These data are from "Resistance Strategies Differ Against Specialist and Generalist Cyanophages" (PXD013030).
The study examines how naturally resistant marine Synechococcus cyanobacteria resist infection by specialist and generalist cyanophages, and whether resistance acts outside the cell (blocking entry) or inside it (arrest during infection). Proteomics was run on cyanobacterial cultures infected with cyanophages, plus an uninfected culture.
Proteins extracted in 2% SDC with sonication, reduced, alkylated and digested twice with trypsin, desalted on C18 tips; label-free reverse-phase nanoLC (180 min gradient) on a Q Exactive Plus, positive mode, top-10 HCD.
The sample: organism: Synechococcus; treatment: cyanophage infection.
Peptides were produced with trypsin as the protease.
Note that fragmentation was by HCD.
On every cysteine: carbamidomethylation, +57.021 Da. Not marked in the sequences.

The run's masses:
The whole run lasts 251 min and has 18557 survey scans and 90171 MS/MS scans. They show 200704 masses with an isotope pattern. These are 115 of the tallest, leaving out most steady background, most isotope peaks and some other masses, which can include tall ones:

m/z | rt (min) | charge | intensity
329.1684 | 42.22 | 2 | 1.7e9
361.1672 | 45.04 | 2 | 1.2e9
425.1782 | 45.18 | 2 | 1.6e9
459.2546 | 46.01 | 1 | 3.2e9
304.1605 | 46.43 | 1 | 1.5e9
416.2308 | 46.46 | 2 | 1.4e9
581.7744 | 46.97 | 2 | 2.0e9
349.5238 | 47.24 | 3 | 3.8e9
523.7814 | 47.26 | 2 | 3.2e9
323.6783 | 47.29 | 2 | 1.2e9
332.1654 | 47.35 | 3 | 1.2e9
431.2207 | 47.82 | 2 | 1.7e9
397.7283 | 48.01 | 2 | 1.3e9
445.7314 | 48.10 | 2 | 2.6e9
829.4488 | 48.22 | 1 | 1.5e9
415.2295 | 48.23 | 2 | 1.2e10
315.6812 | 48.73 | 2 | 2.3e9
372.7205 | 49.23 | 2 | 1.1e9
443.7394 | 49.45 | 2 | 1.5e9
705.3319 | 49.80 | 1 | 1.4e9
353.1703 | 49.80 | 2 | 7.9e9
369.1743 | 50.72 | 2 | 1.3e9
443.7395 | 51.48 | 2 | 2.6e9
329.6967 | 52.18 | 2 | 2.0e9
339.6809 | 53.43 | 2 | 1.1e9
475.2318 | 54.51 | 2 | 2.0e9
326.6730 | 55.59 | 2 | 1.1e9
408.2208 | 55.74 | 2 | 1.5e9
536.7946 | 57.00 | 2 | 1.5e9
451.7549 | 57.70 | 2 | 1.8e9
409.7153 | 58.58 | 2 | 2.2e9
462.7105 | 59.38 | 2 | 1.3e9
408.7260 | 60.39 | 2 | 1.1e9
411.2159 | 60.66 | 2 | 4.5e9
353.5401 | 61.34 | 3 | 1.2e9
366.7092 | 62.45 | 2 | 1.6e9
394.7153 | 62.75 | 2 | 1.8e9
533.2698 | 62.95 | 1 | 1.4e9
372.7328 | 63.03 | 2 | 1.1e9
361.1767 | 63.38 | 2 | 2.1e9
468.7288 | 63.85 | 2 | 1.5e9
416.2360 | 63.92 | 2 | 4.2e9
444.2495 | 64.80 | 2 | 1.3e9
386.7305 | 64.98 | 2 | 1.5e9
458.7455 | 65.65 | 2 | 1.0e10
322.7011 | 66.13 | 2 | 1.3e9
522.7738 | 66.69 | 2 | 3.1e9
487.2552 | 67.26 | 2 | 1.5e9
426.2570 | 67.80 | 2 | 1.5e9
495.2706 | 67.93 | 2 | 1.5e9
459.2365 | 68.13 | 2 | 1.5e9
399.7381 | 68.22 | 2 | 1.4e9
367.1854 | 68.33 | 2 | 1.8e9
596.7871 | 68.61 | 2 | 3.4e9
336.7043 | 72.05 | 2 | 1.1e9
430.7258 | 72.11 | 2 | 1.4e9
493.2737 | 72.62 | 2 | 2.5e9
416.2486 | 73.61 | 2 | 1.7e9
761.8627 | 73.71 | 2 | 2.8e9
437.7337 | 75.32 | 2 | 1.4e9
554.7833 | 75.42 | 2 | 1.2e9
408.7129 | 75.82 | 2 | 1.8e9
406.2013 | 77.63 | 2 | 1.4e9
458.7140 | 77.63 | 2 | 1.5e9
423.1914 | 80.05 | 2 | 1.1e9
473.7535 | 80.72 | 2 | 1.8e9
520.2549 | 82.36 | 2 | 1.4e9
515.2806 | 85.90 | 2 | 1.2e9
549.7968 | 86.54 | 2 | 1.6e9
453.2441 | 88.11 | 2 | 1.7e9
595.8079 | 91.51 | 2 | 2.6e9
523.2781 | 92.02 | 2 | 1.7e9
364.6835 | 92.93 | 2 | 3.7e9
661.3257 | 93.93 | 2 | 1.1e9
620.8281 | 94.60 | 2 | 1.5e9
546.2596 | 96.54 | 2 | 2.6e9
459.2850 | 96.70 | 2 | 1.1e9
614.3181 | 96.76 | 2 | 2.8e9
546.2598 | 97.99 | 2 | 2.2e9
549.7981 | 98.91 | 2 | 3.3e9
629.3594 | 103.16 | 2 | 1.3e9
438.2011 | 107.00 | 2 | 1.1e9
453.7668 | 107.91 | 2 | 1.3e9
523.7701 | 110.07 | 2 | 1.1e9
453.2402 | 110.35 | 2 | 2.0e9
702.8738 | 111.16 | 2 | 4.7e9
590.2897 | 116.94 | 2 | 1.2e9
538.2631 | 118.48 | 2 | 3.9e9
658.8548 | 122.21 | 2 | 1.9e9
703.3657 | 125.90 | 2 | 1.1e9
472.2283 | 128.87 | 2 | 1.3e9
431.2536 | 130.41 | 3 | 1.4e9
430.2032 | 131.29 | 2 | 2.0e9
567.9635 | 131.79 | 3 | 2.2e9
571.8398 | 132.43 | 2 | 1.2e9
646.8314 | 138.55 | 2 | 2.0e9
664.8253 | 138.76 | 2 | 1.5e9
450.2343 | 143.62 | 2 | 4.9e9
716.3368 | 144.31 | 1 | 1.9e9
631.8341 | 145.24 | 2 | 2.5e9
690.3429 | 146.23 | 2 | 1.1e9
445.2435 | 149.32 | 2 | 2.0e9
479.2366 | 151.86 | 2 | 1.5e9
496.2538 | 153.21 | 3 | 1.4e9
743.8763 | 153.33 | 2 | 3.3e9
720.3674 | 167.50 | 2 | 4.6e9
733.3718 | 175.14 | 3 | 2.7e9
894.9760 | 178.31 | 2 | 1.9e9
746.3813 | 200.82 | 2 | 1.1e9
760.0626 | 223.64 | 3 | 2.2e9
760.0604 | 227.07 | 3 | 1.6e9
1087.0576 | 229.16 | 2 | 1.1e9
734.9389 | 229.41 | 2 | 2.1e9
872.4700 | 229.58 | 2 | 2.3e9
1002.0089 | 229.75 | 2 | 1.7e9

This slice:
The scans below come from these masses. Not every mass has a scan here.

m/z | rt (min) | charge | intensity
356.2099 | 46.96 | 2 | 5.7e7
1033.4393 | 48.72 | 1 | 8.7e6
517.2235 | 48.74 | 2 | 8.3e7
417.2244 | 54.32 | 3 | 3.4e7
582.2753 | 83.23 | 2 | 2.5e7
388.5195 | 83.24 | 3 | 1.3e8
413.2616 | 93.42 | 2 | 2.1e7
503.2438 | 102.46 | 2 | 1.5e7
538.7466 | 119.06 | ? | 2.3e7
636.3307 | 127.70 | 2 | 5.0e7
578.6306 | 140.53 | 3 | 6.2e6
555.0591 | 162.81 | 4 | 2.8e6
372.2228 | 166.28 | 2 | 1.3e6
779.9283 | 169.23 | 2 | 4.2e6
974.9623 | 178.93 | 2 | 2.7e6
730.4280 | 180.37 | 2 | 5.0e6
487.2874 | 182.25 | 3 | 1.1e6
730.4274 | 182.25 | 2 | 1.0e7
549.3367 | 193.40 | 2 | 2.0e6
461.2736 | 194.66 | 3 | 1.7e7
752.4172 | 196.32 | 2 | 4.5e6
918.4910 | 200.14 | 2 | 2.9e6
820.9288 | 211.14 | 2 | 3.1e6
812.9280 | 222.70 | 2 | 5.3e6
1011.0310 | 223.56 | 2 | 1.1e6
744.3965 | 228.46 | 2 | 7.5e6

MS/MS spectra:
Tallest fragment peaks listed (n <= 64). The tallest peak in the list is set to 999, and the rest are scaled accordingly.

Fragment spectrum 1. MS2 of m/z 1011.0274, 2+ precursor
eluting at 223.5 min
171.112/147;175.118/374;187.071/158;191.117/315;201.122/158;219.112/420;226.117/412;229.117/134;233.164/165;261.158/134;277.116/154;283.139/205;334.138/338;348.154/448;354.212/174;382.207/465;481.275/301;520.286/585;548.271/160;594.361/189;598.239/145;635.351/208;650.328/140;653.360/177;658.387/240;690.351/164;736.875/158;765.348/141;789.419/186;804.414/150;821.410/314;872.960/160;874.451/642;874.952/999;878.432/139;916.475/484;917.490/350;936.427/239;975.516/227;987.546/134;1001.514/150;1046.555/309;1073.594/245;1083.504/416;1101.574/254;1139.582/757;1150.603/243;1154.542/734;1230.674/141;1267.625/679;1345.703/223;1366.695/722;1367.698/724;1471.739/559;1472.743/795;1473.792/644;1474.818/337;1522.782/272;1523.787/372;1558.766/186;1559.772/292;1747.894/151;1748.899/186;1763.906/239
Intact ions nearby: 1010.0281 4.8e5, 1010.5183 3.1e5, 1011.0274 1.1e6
Interpretation: GLSPQGIVIAFDTAEPTFR isolated at M+2
Match confidence: 0.99
Explained peaks: 171.112 = b2, 175.118 = y1, 283.139 = int. PQG, 334.138 = int. AFD, 520.286 = y4, 635.351 = b7-H2O, 653.360 = b7, 821.410 = y7, 1001.514 = p-NH3²⁺, 1083.504 = y9, 1154.542 = y10, 1267.625 = y11, 1366.695 = y12, 1367.698 = y12 M+1

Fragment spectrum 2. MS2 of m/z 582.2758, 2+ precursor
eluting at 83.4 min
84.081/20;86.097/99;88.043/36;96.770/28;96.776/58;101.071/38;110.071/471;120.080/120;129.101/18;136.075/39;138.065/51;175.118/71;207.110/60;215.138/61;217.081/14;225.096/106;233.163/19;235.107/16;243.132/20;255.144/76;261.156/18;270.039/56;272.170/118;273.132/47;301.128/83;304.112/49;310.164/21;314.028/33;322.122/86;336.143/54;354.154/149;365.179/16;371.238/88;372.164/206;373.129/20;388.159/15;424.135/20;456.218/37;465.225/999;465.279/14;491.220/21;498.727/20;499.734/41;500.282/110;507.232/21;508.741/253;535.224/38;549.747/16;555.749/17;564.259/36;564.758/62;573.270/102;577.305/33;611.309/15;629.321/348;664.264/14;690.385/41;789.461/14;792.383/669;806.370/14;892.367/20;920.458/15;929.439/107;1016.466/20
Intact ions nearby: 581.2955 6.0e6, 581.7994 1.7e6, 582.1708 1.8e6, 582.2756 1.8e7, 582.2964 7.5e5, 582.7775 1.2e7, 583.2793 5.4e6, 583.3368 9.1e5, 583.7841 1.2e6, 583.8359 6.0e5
Interpretation: FSHYEEVPR
Match confidence: 0.99
Explained peaks: 110.071 = H immonium, 120.080 = F immonium, 136.075 = Y immonium, 175.118 = y1, 207.110 = a2, 225.096 = int. SH, 235.107 = b2, 255.144 = y2-NH3, 272.170 = y2, 273.132 = int. HY-CO, 301.128 = int. HY, 354.154 = b3-H2O, 371.238 = y3, 372.164 = b3, 388.159 = int. SHY, 456.218 = y7-H2O²⁺, 465.225 = y7²⁺, 499.734 = y8-H2O²⁺, 500.282 = y4, 507.232 = a4, 508.741 = y8²⁺, 535.224 = b4, 573.270 = p-H2O²⁺, 611.309 = y5-H2O, 629.321 = y5, 664.264 = b5, 792.383 = y6, 929.439 = y7, 1016.466 = y8

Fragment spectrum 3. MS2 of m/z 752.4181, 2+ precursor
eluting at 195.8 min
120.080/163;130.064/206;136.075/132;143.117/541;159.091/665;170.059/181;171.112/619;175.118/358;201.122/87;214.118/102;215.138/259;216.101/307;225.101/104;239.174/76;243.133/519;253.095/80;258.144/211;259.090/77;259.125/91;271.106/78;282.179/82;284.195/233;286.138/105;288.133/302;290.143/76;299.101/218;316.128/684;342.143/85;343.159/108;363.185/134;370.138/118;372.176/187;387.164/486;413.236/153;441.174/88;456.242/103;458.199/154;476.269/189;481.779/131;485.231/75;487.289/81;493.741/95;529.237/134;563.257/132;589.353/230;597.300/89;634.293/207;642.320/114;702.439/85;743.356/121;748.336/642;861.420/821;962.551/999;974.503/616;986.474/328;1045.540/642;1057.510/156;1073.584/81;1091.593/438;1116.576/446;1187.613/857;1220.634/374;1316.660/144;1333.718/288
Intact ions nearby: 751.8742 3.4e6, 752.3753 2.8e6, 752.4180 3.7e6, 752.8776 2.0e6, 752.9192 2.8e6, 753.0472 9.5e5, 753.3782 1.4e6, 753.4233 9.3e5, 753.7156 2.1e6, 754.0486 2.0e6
Interpretation: AVLEEPYILLTDK
Match confidence: 0.99
Explained peaks: 136.075 = Y immonium, 143.117 = a2, 171.112 = b2, 284.195 = b3, 363.185 = y3, 372.176 = int. LEE, 413.236 = b4, 476.269 = y4, 481.779 = y8²⁺, 487.289 = int. PYIL, 589.353 = y5, 702.439 = y6, 962.551 = y8, 1073.584 = y9-H2O, 1091.593 = y9, 1220.634 = y10, 1333.718 = y11

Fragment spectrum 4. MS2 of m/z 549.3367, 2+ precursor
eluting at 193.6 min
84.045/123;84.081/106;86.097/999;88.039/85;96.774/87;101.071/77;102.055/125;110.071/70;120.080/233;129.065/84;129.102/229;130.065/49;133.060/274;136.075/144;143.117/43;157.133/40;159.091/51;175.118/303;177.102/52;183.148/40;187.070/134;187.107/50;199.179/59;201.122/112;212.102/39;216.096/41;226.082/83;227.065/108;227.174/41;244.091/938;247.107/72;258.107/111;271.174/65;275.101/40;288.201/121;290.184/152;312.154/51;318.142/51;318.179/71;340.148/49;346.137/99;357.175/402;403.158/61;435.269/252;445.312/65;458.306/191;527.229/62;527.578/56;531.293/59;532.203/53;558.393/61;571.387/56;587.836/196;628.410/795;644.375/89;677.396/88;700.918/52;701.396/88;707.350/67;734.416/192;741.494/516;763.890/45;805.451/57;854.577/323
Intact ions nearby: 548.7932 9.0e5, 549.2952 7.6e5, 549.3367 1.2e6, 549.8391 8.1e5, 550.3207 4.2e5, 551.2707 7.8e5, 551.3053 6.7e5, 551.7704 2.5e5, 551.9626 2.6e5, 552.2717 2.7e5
Interpretation: DQLIGIGLLR
Match confidence: 0.99
Explained peaks: 84.045 = Q-NH3 immonium, 86.097 = L/I immonium, 88.039 = a1, 101.071 = Q immonium, 175.118 = y1, 199.179 = int. LI-CO, 216.096 = a2, 226.082 = b2-H2O, 227.065 = b2-NH3, 227.174 = int. LI, 244.091 = b2, 271.174 = y2-NH3, 288.201 = y2, 340.148 = b3-NH3, 357.175 = b3, 458.306 = y4, 571.387 = y5, 628.410 = y6, 741.494 = y7, 854.577 = y8

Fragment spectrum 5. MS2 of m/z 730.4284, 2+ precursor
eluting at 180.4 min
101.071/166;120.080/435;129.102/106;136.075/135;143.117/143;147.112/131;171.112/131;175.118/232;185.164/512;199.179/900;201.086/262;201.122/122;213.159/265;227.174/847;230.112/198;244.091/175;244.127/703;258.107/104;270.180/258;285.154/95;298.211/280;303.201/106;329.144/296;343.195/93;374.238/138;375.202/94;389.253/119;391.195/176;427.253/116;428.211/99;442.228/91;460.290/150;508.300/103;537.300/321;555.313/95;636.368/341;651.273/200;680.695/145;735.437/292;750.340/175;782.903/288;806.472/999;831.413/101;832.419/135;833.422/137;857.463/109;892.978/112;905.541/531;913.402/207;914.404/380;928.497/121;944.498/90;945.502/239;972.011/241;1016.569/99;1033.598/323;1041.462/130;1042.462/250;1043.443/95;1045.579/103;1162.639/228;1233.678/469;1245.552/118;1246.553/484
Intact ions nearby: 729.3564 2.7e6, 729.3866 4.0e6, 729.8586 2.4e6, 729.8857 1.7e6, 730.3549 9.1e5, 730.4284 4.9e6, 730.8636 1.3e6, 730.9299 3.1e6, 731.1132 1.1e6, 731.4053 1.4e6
Interpretation: ILAEQVAVVYAGVK
Match confidence: 0.99
Explained peaks: 101.071 = Q immonium, 129.102 = y1-H2O, 136.075 = Y immonium, 143.117 = int. VA-CO, 147.112 = y1, 171.112 = int. VA, 199.179 = a2, 201.086 = int. AE, 227.174 = b2, 230.112 = int. EQ-CO, 258.107 = int. EQ, 270.180 = int. VAV, 298.211 = b3, 303.201 = y3, 329.144 = int. AEQ, 374.238 = y4, 391.195 = int. VYAG, 427.253 = b4, 428.211 = int. AEQV, 442.228 = int. LAEQ, 537.300 = y5, 555.313 = b5, 636.368 = y6, 735.437 = y7, 806.472 = y8, 905.541 = y9, 1016.569 = y10-NH3, 1033.598 = y10, 1162.639 = y11, 1233.678 = y12

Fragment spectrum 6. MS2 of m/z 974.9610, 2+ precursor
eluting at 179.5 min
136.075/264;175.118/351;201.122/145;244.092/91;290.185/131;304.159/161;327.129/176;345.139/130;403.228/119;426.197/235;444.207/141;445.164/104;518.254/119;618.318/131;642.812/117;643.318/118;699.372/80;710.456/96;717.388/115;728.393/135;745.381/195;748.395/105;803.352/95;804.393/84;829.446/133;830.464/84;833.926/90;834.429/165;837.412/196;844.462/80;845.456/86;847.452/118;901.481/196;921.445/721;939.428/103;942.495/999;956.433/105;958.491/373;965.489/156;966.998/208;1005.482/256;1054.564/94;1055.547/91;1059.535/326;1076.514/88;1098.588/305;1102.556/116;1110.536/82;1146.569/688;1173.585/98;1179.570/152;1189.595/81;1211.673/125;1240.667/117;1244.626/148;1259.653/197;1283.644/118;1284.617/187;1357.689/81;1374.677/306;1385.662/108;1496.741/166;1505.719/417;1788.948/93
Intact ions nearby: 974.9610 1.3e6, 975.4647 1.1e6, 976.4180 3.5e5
Interpretation: GADTVMDLSTGGVNLDEVR
Match confidence: 0.99
Explained peaks: 175.118 = y1, 244.092 = b3, 327.129 = b4-H2O, 345.139 = b4, 403.228 = y3, 426.197 = b5-H2O, 444.207 = b5, 518.254 = y4, 745.381 = y6, 803.352 = b8, 958.491 = y9, 1059.535 = y10, 1146.569 = y11, 1259.653 = y12, 1374.677 = y13, 1505.719 = y14

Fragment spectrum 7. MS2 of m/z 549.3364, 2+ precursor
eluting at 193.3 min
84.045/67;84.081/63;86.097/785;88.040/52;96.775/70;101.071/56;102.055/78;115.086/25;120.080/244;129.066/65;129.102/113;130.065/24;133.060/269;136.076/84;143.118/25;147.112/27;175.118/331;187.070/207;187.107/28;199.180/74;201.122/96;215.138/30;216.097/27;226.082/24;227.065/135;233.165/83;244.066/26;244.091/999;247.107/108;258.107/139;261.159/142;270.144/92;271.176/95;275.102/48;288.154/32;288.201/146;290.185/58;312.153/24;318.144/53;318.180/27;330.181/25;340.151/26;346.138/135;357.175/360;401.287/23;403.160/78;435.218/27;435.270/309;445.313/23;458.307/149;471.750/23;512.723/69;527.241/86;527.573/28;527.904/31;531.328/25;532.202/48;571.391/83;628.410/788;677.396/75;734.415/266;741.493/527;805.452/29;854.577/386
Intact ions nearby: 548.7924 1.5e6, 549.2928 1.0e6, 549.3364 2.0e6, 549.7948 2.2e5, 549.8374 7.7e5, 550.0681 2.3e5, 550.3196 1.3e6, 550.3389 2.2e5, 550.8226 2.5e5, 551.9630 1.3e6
The same precursor as scan 4 and at about the same time. The peaks in common include that scan's b3, y1, y2, y4, y5, y6, y7 and y8.
Interpretation: DQLIGIGLLR
Match confidence: 0.99
Explained peaks: 84.045 = Q-NH3 immonium, 86.097 = L/I immonium, 88.040 = a1, 101.071 = Q immonium, 175.118 = y1, 216.097 = a2, 226.082 = b2-H2O, 227.065 = b2-NH3, 244.091 = b2, 271.176 = y2-NH3, 288.201 = y2, 340.151 = b3-NH3, 357.175 = b3, 401.287 = y3, 458.307 = y4, 571.391 = y5, 628.410 = y6, 741.493 = y7, 854.577 = y8

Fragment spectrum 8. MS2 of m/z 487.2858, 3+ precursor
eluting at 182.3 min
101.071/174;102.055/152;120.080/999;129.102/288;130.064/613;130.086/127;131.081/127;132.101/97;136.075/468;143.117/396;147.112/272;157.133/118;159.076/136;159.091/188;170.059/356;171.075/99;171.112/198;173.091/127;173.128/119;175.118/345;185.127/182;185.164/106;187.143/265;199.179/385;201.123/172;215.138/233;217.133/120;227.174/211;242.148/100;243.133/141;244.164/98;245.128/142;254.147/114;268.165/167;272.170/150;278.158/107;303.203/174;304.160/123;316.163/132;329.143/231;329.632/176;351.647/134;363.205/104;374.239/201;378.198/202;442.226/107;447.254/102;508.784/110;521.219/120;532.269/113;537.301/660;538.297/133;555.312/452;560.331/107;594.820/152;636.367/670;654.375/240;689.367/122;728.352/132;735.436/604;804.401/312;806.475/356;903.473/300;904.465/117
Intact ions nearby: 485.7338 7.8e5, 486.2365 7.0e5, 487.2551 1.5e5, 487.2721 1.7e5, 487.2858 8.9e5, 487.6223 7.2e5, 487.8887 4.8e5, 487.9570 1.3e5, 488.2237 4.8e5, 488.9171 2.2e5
Same neutral mass as scan 5, at another charge, but 2 min later. The peaks in common include that scan's b5, y1, y3, y4, y5, y6, y7 and y8.
Interpretation: ILAEQVAVVYAGVK
Match confidence: 0.99
Explained peaks: 101.071 = Q immonium, 102.055 = E immonium, 129.102 = y1-H2O, 130.086 = y1-NH3, 136.075 = Y immonium, 147.112 = y1, 199.179 = a2, 227.174 = b2, 303.203 = y3, 329.143 = int. AEQ, 374.239 = y4, 442.226 = int. LAEQ, 508.784 = y10-NH3²⁺, 537.301 = y5, 555.312 = b5, 636.367 = y6, 654.375 = b6, 735.436 = y7, 806.475 = y8

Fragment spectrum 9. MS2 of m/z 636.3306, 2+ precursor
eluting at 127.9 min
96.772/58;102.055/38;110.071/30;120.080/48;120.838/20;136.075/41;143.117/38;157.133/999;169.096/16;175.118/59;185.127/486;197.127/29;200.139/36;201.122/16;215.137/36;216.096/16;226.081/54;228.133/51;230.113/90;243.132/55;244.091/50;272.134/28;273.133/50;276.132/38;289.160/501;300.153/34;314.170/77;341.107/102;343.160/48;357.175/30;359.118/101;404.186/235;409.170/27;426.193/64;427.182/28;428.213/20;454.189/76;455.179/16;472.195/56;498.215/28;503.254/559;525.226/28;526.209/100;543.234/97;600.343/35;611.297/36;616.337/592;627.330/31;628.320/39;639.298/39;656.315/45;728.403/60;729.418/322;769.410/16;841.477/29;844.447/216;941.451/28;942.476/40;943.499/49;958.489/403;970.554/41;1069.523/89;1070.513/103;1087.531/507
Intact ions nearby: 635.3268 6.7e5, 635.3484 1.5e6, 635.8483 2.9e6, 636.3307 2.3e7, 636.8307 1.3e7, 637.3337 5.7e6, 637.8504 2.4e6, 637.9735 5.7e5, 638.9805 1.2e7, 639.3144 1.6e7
Interpretation: AIENDLIVDNR
Match confidence: 0.65
Lower-ranked matches: ALENDLIVDNR, probability 0.35
These differ only by I and L, which have the same mass.
Explained peaks, taking the likeliest candidate: 102.055 = E immonium, 157.133 = a2, 175.118 = y1, 185.127 = b2, 215.137 = int. IE-CO, 216.096 = int. EN-CO, 226.081 = int. EN-H2O, 243.132 = int. IE, 244.091 = int. EN, 272.134 = y2-NH3, 289.160 = y2, 314.170 = b3, 341.107 = int. END-H2O, 343.160 = int. NDL, 357.175 = int. IEN, 359.118 = int. END, 404.186 = y3, 428.213 = b4, 503.254 = y4, 525.226 = b5-H2O, 526.209 = b5-NH3, 543.234 = b5, 616.337 = y5, 627.330 = p-H2O²⁺, 639.298 = b6-NH3, 656.315 = b6, 729.418 = y6, 769.410 = b7, 844.447 = y7, 958.489 = y8, 1069.523 = y9-H2O, 1070.513 = y9-NH3, 1087.531 = y9

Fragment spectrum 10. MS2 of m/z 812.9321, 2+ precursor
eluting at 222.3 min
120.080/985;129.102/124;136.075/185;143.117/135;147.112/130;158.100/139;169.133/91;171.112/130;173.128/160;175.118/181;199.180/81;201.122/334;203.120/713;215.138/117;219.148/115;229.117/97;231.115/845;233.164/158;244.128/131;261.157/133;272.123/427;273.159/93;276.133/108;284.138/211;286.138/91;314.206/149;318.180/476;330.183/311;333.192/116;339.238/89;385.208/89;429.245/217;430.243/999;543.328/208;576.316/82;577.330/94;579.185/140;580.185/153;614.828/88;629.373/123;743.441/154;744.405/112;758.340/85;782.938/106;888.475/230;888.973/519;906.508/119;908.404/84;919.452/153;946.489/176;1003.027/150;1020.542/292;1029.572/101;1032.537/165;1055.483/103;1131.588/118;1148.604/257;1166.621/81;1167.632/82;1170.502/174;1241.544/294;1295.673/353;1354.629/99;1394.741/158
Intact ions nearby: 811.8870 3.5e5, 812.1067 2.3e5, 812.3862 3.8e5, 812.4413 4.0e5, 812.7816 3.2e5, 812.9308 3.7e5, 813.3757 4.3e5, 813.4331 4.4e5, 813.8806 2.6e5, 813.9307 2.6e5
Interpretation: MVVFQNYSLLPWK
Match confidence: 0.99
Explained peaks: 120.080 = F immonium, 129.102 = y1-H2O, 136.075 = Y immonium, 147.112 = y1, 173.128 = int. SL-CO, 201.122 = int. SL, 203.120 = a2, 231.115 = b2, 276.133 = int. FQ, 284.138 = int. PW, 314.206 = int. SLL, 330.183 = b3, 333.192 = y2, 430.243 = y3, 543.328 = y4, 743.441 = y6, 906.508 = y7, 1020.542 = y8, 1131.588 = y9-NH3, 1148.604 = y9, 1295.673 = y10, 1394.741 = y11

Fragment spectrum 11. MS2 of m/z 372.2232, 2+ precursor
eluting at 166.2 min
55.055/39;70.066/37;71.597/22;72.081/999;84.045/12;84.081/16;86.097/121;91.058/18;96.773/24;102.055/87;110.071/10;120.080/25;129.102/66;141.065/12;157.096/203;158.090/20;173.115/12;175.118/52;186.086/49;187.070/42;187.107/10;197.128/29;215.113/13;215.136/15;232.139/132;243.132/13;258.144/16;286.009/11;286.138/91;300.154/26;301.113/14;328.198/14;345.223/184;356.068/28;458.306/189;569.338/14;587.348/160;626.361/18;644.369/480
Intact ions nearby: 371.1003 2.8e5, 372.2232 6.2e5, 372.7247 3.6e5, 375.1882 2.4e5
Interpretation: VGEILGR
Match confidence: 0.99
Explained peaks: 72.081 = V immonium, 84.045 = E-H2O immonium, 86.097 = L/I immonium, 102.055 = E immonium, 129.102 = a2, 157.096 = b2, 158.090 = y1-NH3, 175.118 = y1, 187.070 = int. GE, 215.113 = y2-NH3, 215.136 = int. EI-CO, 232.139 = y2, 243.132 = int. EI, 258.144 = a3, 286.138 = b3, 300.154 = int. GEI, 328.198 = y3-NH3, 345.223 = y3, 458.306 = y4, 587.348 = y5, 626.361 = y6-H2O, 644.369 = y6

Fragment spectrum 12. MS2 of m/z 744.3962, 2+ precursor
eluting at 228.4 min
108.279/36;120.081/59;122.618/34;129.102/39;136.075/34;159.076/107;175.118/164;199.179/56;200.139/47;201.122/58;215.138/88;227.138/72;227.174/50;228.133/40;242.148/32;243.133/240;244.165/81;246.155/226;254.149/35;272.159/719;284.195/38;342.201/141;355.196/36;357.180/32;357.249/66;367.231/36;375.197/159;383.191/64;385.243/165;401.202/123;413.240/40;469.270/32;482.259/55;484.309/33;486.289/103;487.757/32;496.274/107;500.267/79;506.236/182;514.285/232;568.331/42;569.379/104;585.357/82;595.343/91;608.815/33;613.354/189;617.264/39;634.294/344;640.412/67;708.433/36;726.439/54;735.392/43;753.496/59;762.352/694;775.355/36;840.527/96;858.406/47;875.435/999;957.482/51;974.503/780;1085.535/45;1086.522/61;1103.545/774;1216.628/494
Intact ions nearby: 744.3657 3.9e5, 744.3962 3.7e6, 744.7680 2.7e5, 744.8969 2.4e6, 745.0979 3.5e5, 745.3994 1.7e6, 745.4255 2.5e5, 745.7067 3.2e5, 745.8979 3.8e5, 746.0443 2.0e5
Interpretation: TGILEVLQQMEAR
Match confidence: 0.99
Explained peaks: 159.076 = b2, 175.118 = y1, 199.179 = int. IL-CO, 215.138 = int. LE-CO, 227.174 = int. IL, 242.148 = int. LQ, 243.133 = int. LE, 244.165 = a3, 246.155 = y2, 254.149 = b3-H2O, 272.159 = b3, 284.195 = int. GIL, 342.201 = int. LEV, 357.249 = a4, 367.231 = b4-H2O, 375.197 = y3, 385.243 = b4, 413.240 = int. GILE, 486.289 = a5, 487.757 = y8²⁺, 496.274 = b5-H2O, 506.236 = y4, 514.285 = b5, 585.357 = a6, 595.343 = b6-H2O, 608.815 = y10²⁺, 613.354 = b6, 617.264 = y5-NH3, 634.294 = y5, 726.439 = b7, 735.392 = p-H2O²⁺, 762.352 = y6, 858.406 = y7-NH3, 875.435 = y7, 957.482 = y8-NH3, 974.503 = y8, 1085.535 = y9-H2O, 1086.522 = y9-NH3, 1103.545 = y9, 1216.628 = y10

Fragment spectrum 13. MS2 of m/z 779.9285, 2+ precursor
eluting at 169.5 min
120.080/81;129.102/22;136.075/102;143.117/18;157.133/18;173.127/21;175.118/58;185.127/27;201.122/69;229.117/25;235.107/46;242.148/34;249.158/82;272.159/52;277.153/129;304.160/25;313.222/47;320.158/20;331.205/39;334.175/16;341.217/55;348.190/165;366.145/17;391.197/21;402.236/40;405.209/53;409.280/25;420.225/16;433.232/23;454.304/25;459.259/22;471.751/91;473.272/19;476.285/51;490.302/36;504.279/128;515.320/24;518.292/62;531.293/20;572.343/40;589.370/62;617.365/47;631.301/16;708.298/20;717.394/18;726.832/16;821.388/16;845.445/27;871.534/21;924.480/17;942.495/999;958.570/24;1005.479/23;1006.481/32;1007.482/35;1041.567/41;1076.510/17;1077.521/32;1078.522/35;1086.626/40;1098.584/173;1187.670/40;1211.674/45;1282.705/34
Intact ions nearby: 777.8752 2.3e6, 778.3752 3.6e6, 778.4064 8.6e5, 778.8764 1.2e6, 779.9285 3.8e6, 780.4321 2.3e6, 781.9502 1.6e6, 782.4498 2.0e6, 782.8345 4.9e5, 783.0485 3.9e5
Interpretation: YLALGVPGASVAEGVR
Match confidence: 0.99
Explained peaks: 136.075 = Y immonium, 157.133 = int. LA-CO, 175.118 = y1, 185.127 = int. LA, 242.148 = int. ALG, 249.158 = a2, 277.153 = b2, 331.205 = y3, 341.217 = int. ALGV, 348.190 = b3, 471.751 = y10²⁺, 490.302 = a5, 518.292 = b5, 531.293 = y5, 589.370 = a6, 617.365 = b6, 717.394 = y7, 845.445 = y9, 924.480 = y10-H2O, 942.495 = y10, 1041.567 = y11, 1098.584 = y12, 1211.674 = y13, 1282.705 = y14

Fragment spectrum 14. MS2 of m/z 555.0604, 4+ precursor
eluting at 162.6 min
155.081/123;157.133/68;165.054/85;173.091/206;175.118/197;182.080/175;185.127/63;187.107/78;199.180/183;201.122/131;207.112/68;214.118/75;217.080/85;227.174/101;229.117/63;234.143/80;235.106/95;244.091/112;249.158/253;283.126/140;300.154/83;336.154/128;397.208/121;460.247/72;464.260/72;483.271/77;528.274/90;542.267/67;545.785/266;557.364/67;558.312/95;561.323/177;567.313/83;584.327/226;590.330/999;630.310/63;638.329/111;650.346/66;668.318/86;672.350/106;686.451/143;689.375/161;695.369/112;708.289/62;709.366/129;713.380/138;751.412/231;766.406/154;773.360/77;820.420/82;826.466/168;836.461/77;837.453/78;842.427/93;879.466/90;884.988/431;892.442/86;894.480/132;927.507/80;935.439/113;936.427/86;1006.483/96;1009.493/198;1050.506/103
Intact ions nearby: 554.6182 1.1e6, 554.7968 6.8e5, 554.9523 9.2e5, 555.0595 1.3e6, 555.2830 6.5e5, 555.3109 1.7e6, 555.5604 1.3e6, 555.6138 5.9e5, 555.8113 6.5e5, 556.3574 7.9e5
Interpretation: TAYIPGIGHNLQEHSVVLIR
Match confidence: 0.45
Lower-ranked matches: TAYIPGIGHNLQEHSVVLLR, probability 0.45
These differ only by I and L, which have the same mass.
Explained peaks, taking the likeliest candidate: 155.081 = b2-H2O, 173.091 = b2, 175.118 = y1, 336.154 = b3, 528.274 = b5-H2O, 590.330 = y16³⁺, 686.451 = y6, 751.412 = y13²⁺, 836.461 = y15²⁺, 884.988 = y16²⁺

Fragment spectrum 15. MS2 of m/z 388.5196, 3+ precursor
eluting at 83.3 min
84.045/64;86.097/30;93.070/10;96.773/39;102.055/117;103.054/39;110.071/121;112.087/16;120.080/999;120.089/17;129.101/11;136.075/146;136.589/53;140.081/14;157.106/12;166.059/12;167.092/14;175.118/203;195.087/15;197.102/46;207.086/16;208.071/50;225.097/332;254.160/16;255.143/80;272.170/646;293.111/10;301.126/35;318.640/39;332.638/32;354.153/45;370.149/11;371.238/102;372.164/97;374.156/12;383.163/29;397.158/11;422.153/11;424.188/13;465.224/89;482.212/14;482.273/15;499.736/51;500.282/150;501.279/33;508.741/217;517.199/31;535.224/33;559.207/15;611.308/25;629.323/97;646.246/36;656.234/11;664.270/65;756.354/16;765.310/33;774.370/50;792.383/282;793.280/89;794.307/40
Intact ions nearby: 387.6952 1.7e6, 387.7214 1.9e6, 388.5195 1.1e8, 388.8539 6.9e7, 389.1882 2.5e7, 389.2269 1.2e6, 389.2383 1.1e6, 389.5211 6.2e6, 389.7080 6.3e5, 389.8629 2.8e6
The same neutral mass as scan 2, in a different charge state and at about the same time. The peaks in common include that scan's y1, y2, y3, y4, y5, y6, y7²⁺ and y8²⁺.
Interpretation: FSHYEEVPR
Match confidence: 0.99
Explained peaks: 84.045 = E-H2O immonium, 102.055 = E immonium, 110.071 = H immonium, 112.087 = R-NH3 immonium, 120.080 = F immonium, 136.075 = Y immonium, 136.589 = y2²⁺, 157.106 = y1-H2O, 175.118 = y1, 197.102 = int. SH-CO, 207.086 = int. SH-H2O, 225.097 = int. SH, 254.160 = y2-H2O, 255.143 = y2-NH3, 272.170 = y2, 293.111 = int. YE, 301.126 = int. HY, 332.638 = b5²⁺, 354.153 = b3-H2O, 371.238 = y3, 372.164 = b3, 397.158 = b6²⁺, 422.153 = int. YEE, 465.224 = y7²⁺, 482.273 = y4-H2O, 499.736 = y8-H2O²⁺, 500.282 = y4, 508.741 = y8²⁺, 517.199 = int. SHYE, 535.224 = b4, 611.308 = y5-H2O, 629.323 = y5, 664.270 = b5, 774.370 = y6-H2O, 792.383 = y6

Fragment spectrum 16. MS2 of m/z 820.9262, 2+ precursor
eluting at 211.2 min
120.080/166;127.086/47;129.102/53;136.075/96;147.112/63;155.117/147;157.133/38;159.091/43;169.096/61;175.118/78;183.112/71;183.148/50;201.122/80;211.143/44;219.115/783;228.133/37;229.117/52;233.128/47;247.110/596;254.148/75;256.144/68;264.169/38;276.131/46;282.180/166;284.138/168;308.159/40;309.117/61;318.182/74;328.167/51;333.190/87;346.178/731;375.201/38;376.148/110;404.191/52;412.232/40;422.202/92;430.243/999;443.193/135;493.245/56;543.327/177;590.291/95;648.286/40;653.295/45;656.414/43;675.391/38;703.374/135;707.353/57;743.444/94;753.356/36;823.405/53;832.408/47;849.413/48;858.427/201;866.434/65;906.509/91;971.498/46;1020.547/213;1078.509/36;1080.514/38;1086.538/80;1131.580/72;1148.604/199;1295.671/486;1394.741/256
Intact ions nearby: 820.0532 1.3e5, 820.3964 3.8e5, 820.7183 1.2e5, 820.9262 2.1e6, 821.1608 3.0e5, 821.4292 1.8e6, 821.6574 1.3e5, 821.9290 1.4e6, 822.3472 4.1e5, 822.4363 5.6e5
Relative to scan 10, the neutral mass is about 15.99 Da heavier. Recurring here: scan 10's y3, y4, y6, y7, y8, y9, y10 and y11. Shifted by that mass: scan 10's b2 to 247.110, b3 to 346.178.
Interpretation: M(+15.99)VVFQNYSLLPWK
Match confidence: 0.99
Explained peaks: 120.080 = F immonium, 129.102 = y1-H2O, 136.075 = Y immonium, 147.112 = y1, 159.091 = W immonium, 183.112 = b2-CH4SO, 183.148 = int. LP-CO, 201.122 = int. SL, 211.143 = int. LP, 219.115 = a2, 247.110 = b2, 256.144 = int. PW-CO, 276.131 = int. FQ, 282.180 = b3-CH4SO, 284.138 = int. PW, 318.182 = a3, 328.167 = b3-H2O, 333.190 = y2, 346.178 = b3, 375.201 = int. VFQ, 412.232 = y3-H2O, 430.243 = y3, 493.245 = b4, 543.327 = y4, 656.414 = y5, 743.444 = y6, 906.509 = y7, 1020.547 = y8, 1080.514 = b9-H2O, 1131.580 = y9-NH3, 1148.604 = y9, 1295.671 = y10, 1394.741 = y11

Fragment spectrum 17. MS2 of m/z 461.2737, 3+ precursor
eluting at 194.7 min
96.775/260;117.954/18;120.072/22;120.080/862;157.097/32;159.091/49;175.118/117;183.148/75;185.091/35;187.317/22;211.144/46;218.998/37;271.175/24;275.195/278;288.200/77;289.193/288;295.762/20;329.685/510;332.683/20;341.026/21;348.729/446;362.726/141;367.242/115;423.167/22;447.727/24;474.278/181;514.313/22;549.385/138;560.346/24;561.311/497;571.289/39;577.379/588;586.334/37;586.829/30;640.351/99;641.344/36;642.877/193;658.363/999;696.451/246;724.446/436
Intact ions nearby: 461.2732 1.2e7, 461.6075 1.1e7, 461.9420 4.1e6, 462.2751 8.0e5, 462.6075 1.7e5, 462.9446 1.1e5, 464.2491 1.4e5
Interpretation: PLRPLFPSWLR
Match confidence: 0.99
Explained peaks: 120.080 = F immonium, 157.097 = int. PS-CO, 159.091 = W immonium, 175.118 = y1, 183.148 = a2, 185.091 = int. PS, 211.144 = b2, 271.175 = y2-NH3, 288.200 = y2, 289.193 = b5²⁺, 329.685 = y5²⁺, 362.726 = b6²⁺, 367.242 = b3, 474.278 = y3, 514.313 = int. RPLF, 549.385 = a5, 560.346 = b5-NH3, 561.311 = y4, 577.379 = b5, 586.334 = y9²⁺, 640.351 = y5-H2O, 642.877 = y10²⁺, 658.363 = y5, 696.451 = a6, 724.446 = b6

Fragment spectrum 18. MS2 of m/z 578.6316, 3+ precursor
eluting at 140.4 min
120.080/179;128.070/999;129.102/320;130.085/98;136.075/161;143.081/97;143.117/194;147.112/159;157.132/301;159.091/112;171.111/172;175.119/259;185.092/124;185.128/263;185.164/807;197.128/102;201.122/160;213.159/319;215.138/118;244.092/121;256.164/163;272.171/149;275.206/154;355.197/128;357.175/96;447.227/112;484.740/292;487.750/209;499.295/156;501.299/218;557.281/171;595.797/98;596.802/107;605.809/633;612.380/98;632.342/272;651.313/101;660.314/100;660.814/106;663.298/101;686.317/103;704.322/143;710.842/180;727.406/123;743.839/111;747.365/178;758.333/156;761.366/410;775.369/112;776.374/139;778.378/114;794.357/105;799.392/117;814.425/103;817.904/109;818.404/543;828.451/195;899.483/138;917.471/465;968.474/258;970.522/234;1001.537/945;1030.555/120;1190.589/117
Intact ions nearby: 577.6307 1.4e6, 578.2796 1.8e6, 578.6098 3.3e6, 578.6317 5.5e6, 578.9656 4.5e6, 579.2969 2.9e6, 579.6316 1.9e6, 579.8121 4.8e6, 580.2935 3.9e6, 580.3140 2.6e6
Interpretation: VLTTECIVADMPEKK
Match confidence: 0.99
Explained peaks: 129.102 = y1-H2O, 130.085 = y1-NH3, 147.112 = y1, 185.164 = a2, 213.159 = b2, 275.206 = y2, 355.197 = int. PEK, 501.299 = y4, 595.797 = y10²⁺, 632.342 = y5, 651.313 = y11-H2O²⁺, 660.314 = y11²⁺, 660.814 = y11²⁺ M+1, 686.317 = b6-H2O, 704.322 = b6, 710.842 = y12²⁺, 747.365 = y6, 761.366 = y13²⁺, 799.392 = b7-H2O, 817.904 = y14²⁺, 818.404 = y7, 917.471 = y8, 1030.555 = y9, 1190.589 = y10

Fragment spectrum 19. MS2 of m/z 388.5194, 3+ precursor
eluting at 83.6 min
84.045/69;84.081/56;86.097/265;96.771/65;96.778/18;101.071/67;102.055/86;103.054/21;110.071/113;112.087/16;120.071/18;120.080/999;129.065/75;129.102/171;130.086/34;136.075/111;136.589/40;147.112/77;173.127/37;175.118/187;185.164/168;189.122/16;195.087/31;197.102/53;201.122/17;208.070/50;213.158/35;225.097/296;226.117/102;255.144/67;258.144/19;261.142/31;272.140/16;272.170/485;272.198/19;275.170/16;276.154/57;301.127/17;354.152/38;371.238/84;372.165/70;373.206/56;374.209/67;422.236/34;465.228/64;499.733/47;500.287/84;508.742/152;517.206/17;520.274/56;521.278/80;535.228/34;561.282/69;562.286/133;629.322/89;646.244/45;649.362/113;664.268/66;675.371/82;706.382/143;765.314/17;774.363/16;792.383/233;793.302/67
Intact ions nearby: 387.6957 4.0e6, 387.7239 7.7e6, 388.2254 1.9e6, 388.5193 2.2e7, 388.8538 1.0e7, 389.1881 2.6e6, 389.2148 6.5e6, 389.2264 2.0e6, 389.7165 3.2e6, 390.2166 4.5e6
Same precursor as scan 15 and at about the same time. The peaks in common include scan 15's y2, y2²⁺, y3, y4, y5, y6, y7²⁺ and y8²⁺.
Interpretation: FSHYEEVPR
Match confidence: 0.99
Explained peaks: 84.045 = E-H2O immonium, 102.055 = E immonium, 110.071 = H immonium, 112.087 = R-NH3 immonium, 120.080 = F immonium, 136.075 = Y immonium, 136.589 = y2²⁺, 175.118 = y1, 197.102 = int. SH-CO, 225.097 = int. SH, 255.144 = y2-NH3, 272.170 = y2, 301.127 = int. HY, 354.152 = b3-H2O, 371.238 = y3, 372.165 = b3, 465.228 = y7²⁺, 499.733 = y8-H2O²⁺, 500.287 = y4, 508.742 = y8²⁺, 517.206 = int. SHYE, 535.228 = b4, 629.322 = y5, 664.268 = b5, 765.314 = a6, 792.383 = y6, 793.302 = b6

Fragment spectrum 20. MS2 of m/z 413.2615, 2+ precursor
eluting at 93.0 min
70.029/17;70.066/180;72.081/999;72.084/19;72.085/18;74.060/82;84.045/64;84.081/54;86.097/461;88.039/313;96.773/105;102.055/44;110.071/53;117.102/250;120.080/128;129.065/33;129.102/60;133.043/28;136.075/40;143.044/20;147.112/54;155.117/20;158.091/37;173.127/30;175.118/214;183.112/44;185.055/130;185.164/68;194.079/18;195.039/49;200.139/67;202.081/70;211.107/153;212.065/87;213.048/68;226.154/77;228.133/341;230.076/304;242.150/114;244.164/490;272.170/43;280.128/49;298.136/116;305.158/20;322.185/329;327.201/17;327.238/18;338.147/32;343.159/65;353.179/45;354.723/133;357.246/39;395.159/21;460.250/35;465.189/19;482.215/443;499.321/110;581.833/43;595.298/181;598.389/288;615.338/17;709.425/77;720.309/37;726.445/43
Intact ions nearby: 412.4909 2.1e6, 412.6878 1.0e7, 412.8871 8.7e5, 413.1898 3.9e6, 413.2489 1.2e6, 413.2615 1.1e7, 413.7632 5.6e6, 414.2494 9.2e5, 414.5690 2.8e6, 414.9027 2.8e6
Interpretation: VQVAALPK
Match confidence: 0.99
Explained peaks: 70.066 = P immonium, 72.081 = V immonium, 84.045 = Q-NH3 immonium, 84.081 = K-NH3 immonium, 86.097 = L/I immonium, 129.102 = y1-H2O, 147.112 = y1, 200.139 = a2, 211.107 = b2-NH3, 226.154 = y2-H2O, 228.133 = b2, 242.150 = int. VAA, 244.164 = y2, 327.201 = b3, 357.246 = y3, 499.321 = y5, 598.389 = y6, 709.425 = y7-NH3, 726.445 = y7

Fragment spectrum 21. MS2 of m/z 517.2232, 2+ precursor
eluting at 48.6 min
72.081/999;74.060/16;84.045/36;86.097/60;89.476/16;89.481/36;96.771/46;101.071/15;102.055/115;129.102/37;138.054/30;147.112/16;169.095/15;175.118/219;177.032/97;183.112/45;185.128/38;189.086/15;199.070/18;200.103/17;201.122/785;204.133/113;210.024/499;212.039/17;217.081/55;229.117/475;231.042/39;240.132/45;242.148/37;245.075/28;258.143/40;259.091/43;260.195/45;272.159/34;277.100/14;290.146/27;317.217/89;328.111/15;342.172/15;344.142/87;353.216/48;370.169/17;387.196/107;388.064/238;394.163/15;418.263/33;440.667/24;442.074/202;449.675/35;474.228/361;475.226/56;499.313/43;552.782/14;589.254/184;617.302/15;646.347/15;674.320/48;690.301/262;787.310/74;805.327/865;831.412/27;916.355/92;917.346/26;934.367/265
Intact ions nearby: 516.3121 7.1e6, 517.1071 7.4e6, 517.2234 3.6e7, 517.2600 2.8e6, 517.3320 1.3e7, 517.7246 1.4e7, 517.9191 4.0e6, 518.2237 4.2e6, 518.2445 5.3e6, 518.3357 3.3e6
Interpretation: VEDTDSPDR
Match confidence: 0.99
Explained peaks: 72.081 = V immonium, 74.060 = T immonium, 84.045 = E-H2O immonium, 102.055 = E immonium, 175.118 = y1, 189.086 = int. DT-CO, 199.070 = int. DT-H2O, 201.122 = a2, 217.081 = int. DT, 229.117 = b2, 245.075 = int. ED, 290.146 = y2, 344.142 = b3, 370.169 = y3-NH3, 387.196 = y3, 394.163 = y7-H2O²⁺, 474.228 = y4, 589.254 = y5, 690.301 = y6, 787.310 = y7-H2O, 805.327 = y7, 916.355 = y8-H2O, 917.346 = y8-NH3, 934.367 = y8

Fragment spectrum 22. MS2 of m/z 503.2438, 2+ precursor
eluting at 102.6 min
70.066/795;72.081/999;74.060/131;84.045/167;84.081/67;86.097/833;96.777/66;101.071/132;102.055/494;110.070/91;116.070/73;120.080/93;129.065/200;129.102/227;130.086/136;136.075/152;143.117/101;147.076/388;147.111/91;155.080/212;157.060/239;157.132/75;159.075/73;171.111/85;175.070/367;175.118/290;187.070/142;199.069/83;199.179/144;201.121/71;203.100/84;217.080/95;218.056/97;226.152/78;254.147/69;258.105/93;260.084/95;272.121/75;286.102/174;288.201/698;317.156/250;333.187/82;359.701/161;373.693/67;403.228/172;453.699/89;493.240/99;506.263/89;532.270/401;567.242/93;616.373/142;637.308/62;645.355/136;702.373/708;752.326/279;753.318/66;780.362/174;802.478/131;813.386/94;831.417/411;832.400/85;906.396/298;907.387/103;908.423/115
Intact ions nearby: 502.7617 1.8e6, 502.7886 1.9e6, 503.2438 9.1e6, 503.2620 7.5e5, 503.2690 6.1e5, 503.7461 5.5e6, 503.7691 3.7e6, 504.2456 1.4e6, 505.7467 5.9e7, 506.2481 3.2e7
Interpretation: SSEGLEDLR
Match confidence: 0.99
Explained peaks: 84.045 = E-H2O immonium, 86.097 = L/I immonium, 102.055 = E immonium, 147.076 = a2, 157.060 = b2-H2O, 175.070 = b2, 175.118 = y1, 286.102 = b3-H2O, 288.201 = y2, 403.228 = y3, 532.270 = y4, 645.355 = y5, 702.373 = y6, 831.417 = y7

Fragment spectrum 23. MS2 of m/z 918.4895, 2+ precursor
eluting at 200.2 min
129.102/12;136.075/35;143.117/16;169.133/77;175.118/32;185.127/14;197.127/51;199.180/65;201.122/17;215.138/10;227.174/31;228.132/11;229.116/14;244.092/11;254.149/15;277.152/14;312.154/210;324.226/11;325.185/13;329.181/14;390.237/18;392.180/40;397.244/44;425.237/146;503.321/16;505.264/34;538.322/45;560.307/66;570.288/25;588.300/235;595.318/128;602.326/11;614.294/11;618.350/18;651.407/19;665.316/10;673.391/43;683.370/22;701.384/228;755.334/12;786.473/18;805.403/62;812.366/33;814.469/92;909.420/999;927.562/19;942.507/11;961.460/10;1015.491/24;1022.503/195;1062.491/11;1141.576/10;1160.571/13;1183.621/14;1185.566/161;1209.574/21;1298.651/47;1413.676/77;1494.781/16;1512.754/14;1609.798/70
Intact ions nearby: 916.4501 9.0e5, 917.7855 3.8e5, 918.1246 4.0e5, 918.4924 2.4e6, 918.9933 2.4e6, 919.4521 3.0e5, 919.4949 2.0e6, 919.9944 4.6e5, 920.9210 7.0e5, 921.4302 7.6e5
Interpretation: LIPVDLYLPGCPPRPE
Match confidence: 0.99
Explained peaks: 136.075 = Y immonium, 169.133 = int. PV-CO, 197.127 = int. PV, 199.180 = a2, 201.122 = int. DL-CO, 227.174 = b2, 229.116 = int. DL, 277.152 = int. LY, 312.154 = int. PVD, 324.226 = b3, 390.237 = int. LYL, 392.180 = int. DLY, 425.237 = int. IPVD, 505.264 = int. DLYL, 538.322 = b5, 588.300 = int. PVDLY, 595.318 = y5, 651.407 = b6, 665.316 = int. PGCPPR, 701.384 = int. PVDLYL, 786.473 = a7, 805.403 = y14²⁺, 812.366 = y7, 814.469 = b7, 909.420 = y8, 1022.503 = y9, 1185.566 = y10, 1298.651 = y11, 1413.676 = y12, 1512.754 = y13, 1609.798 = y14

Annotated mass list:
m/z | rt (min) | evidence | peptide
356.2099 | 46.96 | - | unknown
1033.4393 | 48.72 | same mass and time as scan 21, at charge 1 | VEDTDSPDR
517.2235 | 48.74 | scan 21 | VEDTDSPDR
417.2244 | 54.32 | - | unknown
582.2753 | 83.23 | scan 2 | FSHYEEVPR
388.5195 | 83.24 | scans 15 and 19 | FSHYEEVPR
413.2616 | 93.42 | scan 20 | VQVAALPK
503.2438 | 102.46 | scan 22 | SSEGLEDLR
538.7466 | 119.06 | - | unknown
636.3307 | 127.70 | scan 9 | AIENDLIVDNR (I or L uncertain)
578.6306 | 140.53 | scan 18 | VLTTECIVADMPEKK
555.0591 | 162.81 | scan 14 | TAYIPGIGHNLQEHSVVLIR (I or L uncertain)
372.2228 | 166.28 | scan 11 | VGEILGR
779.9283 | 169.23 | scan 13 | YLALGVPGASVAEGVR
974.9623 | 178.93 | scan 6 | GADTVMDLSTGGVNLDEVR
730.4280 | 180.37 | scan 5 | ILAEQVAVVYAGVK
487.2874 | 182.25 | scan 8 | ILAEQVAVVYAGVK
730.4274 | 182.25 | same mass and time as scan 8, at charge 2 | ILAEQVAVVYAGVK
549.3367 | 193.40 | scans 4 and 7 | DQLIGIGLLR
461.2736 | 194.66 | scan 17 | PLRPLFPSWLR
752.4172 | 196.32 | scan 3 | AVLEEPYILLTDK
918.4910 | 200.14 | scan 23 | LIPVDLYLPGCPPRPE
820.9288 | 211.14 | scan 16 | M(+15.99)VVFQNYSLLPWK
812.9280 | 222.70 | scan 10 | MVVFQNYSLLPWK
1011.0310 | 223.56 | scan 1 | GLSPQGIVIAFDTAEPTFR isolated at M+2
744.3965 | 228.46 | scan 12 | TGILEVLQQMEAR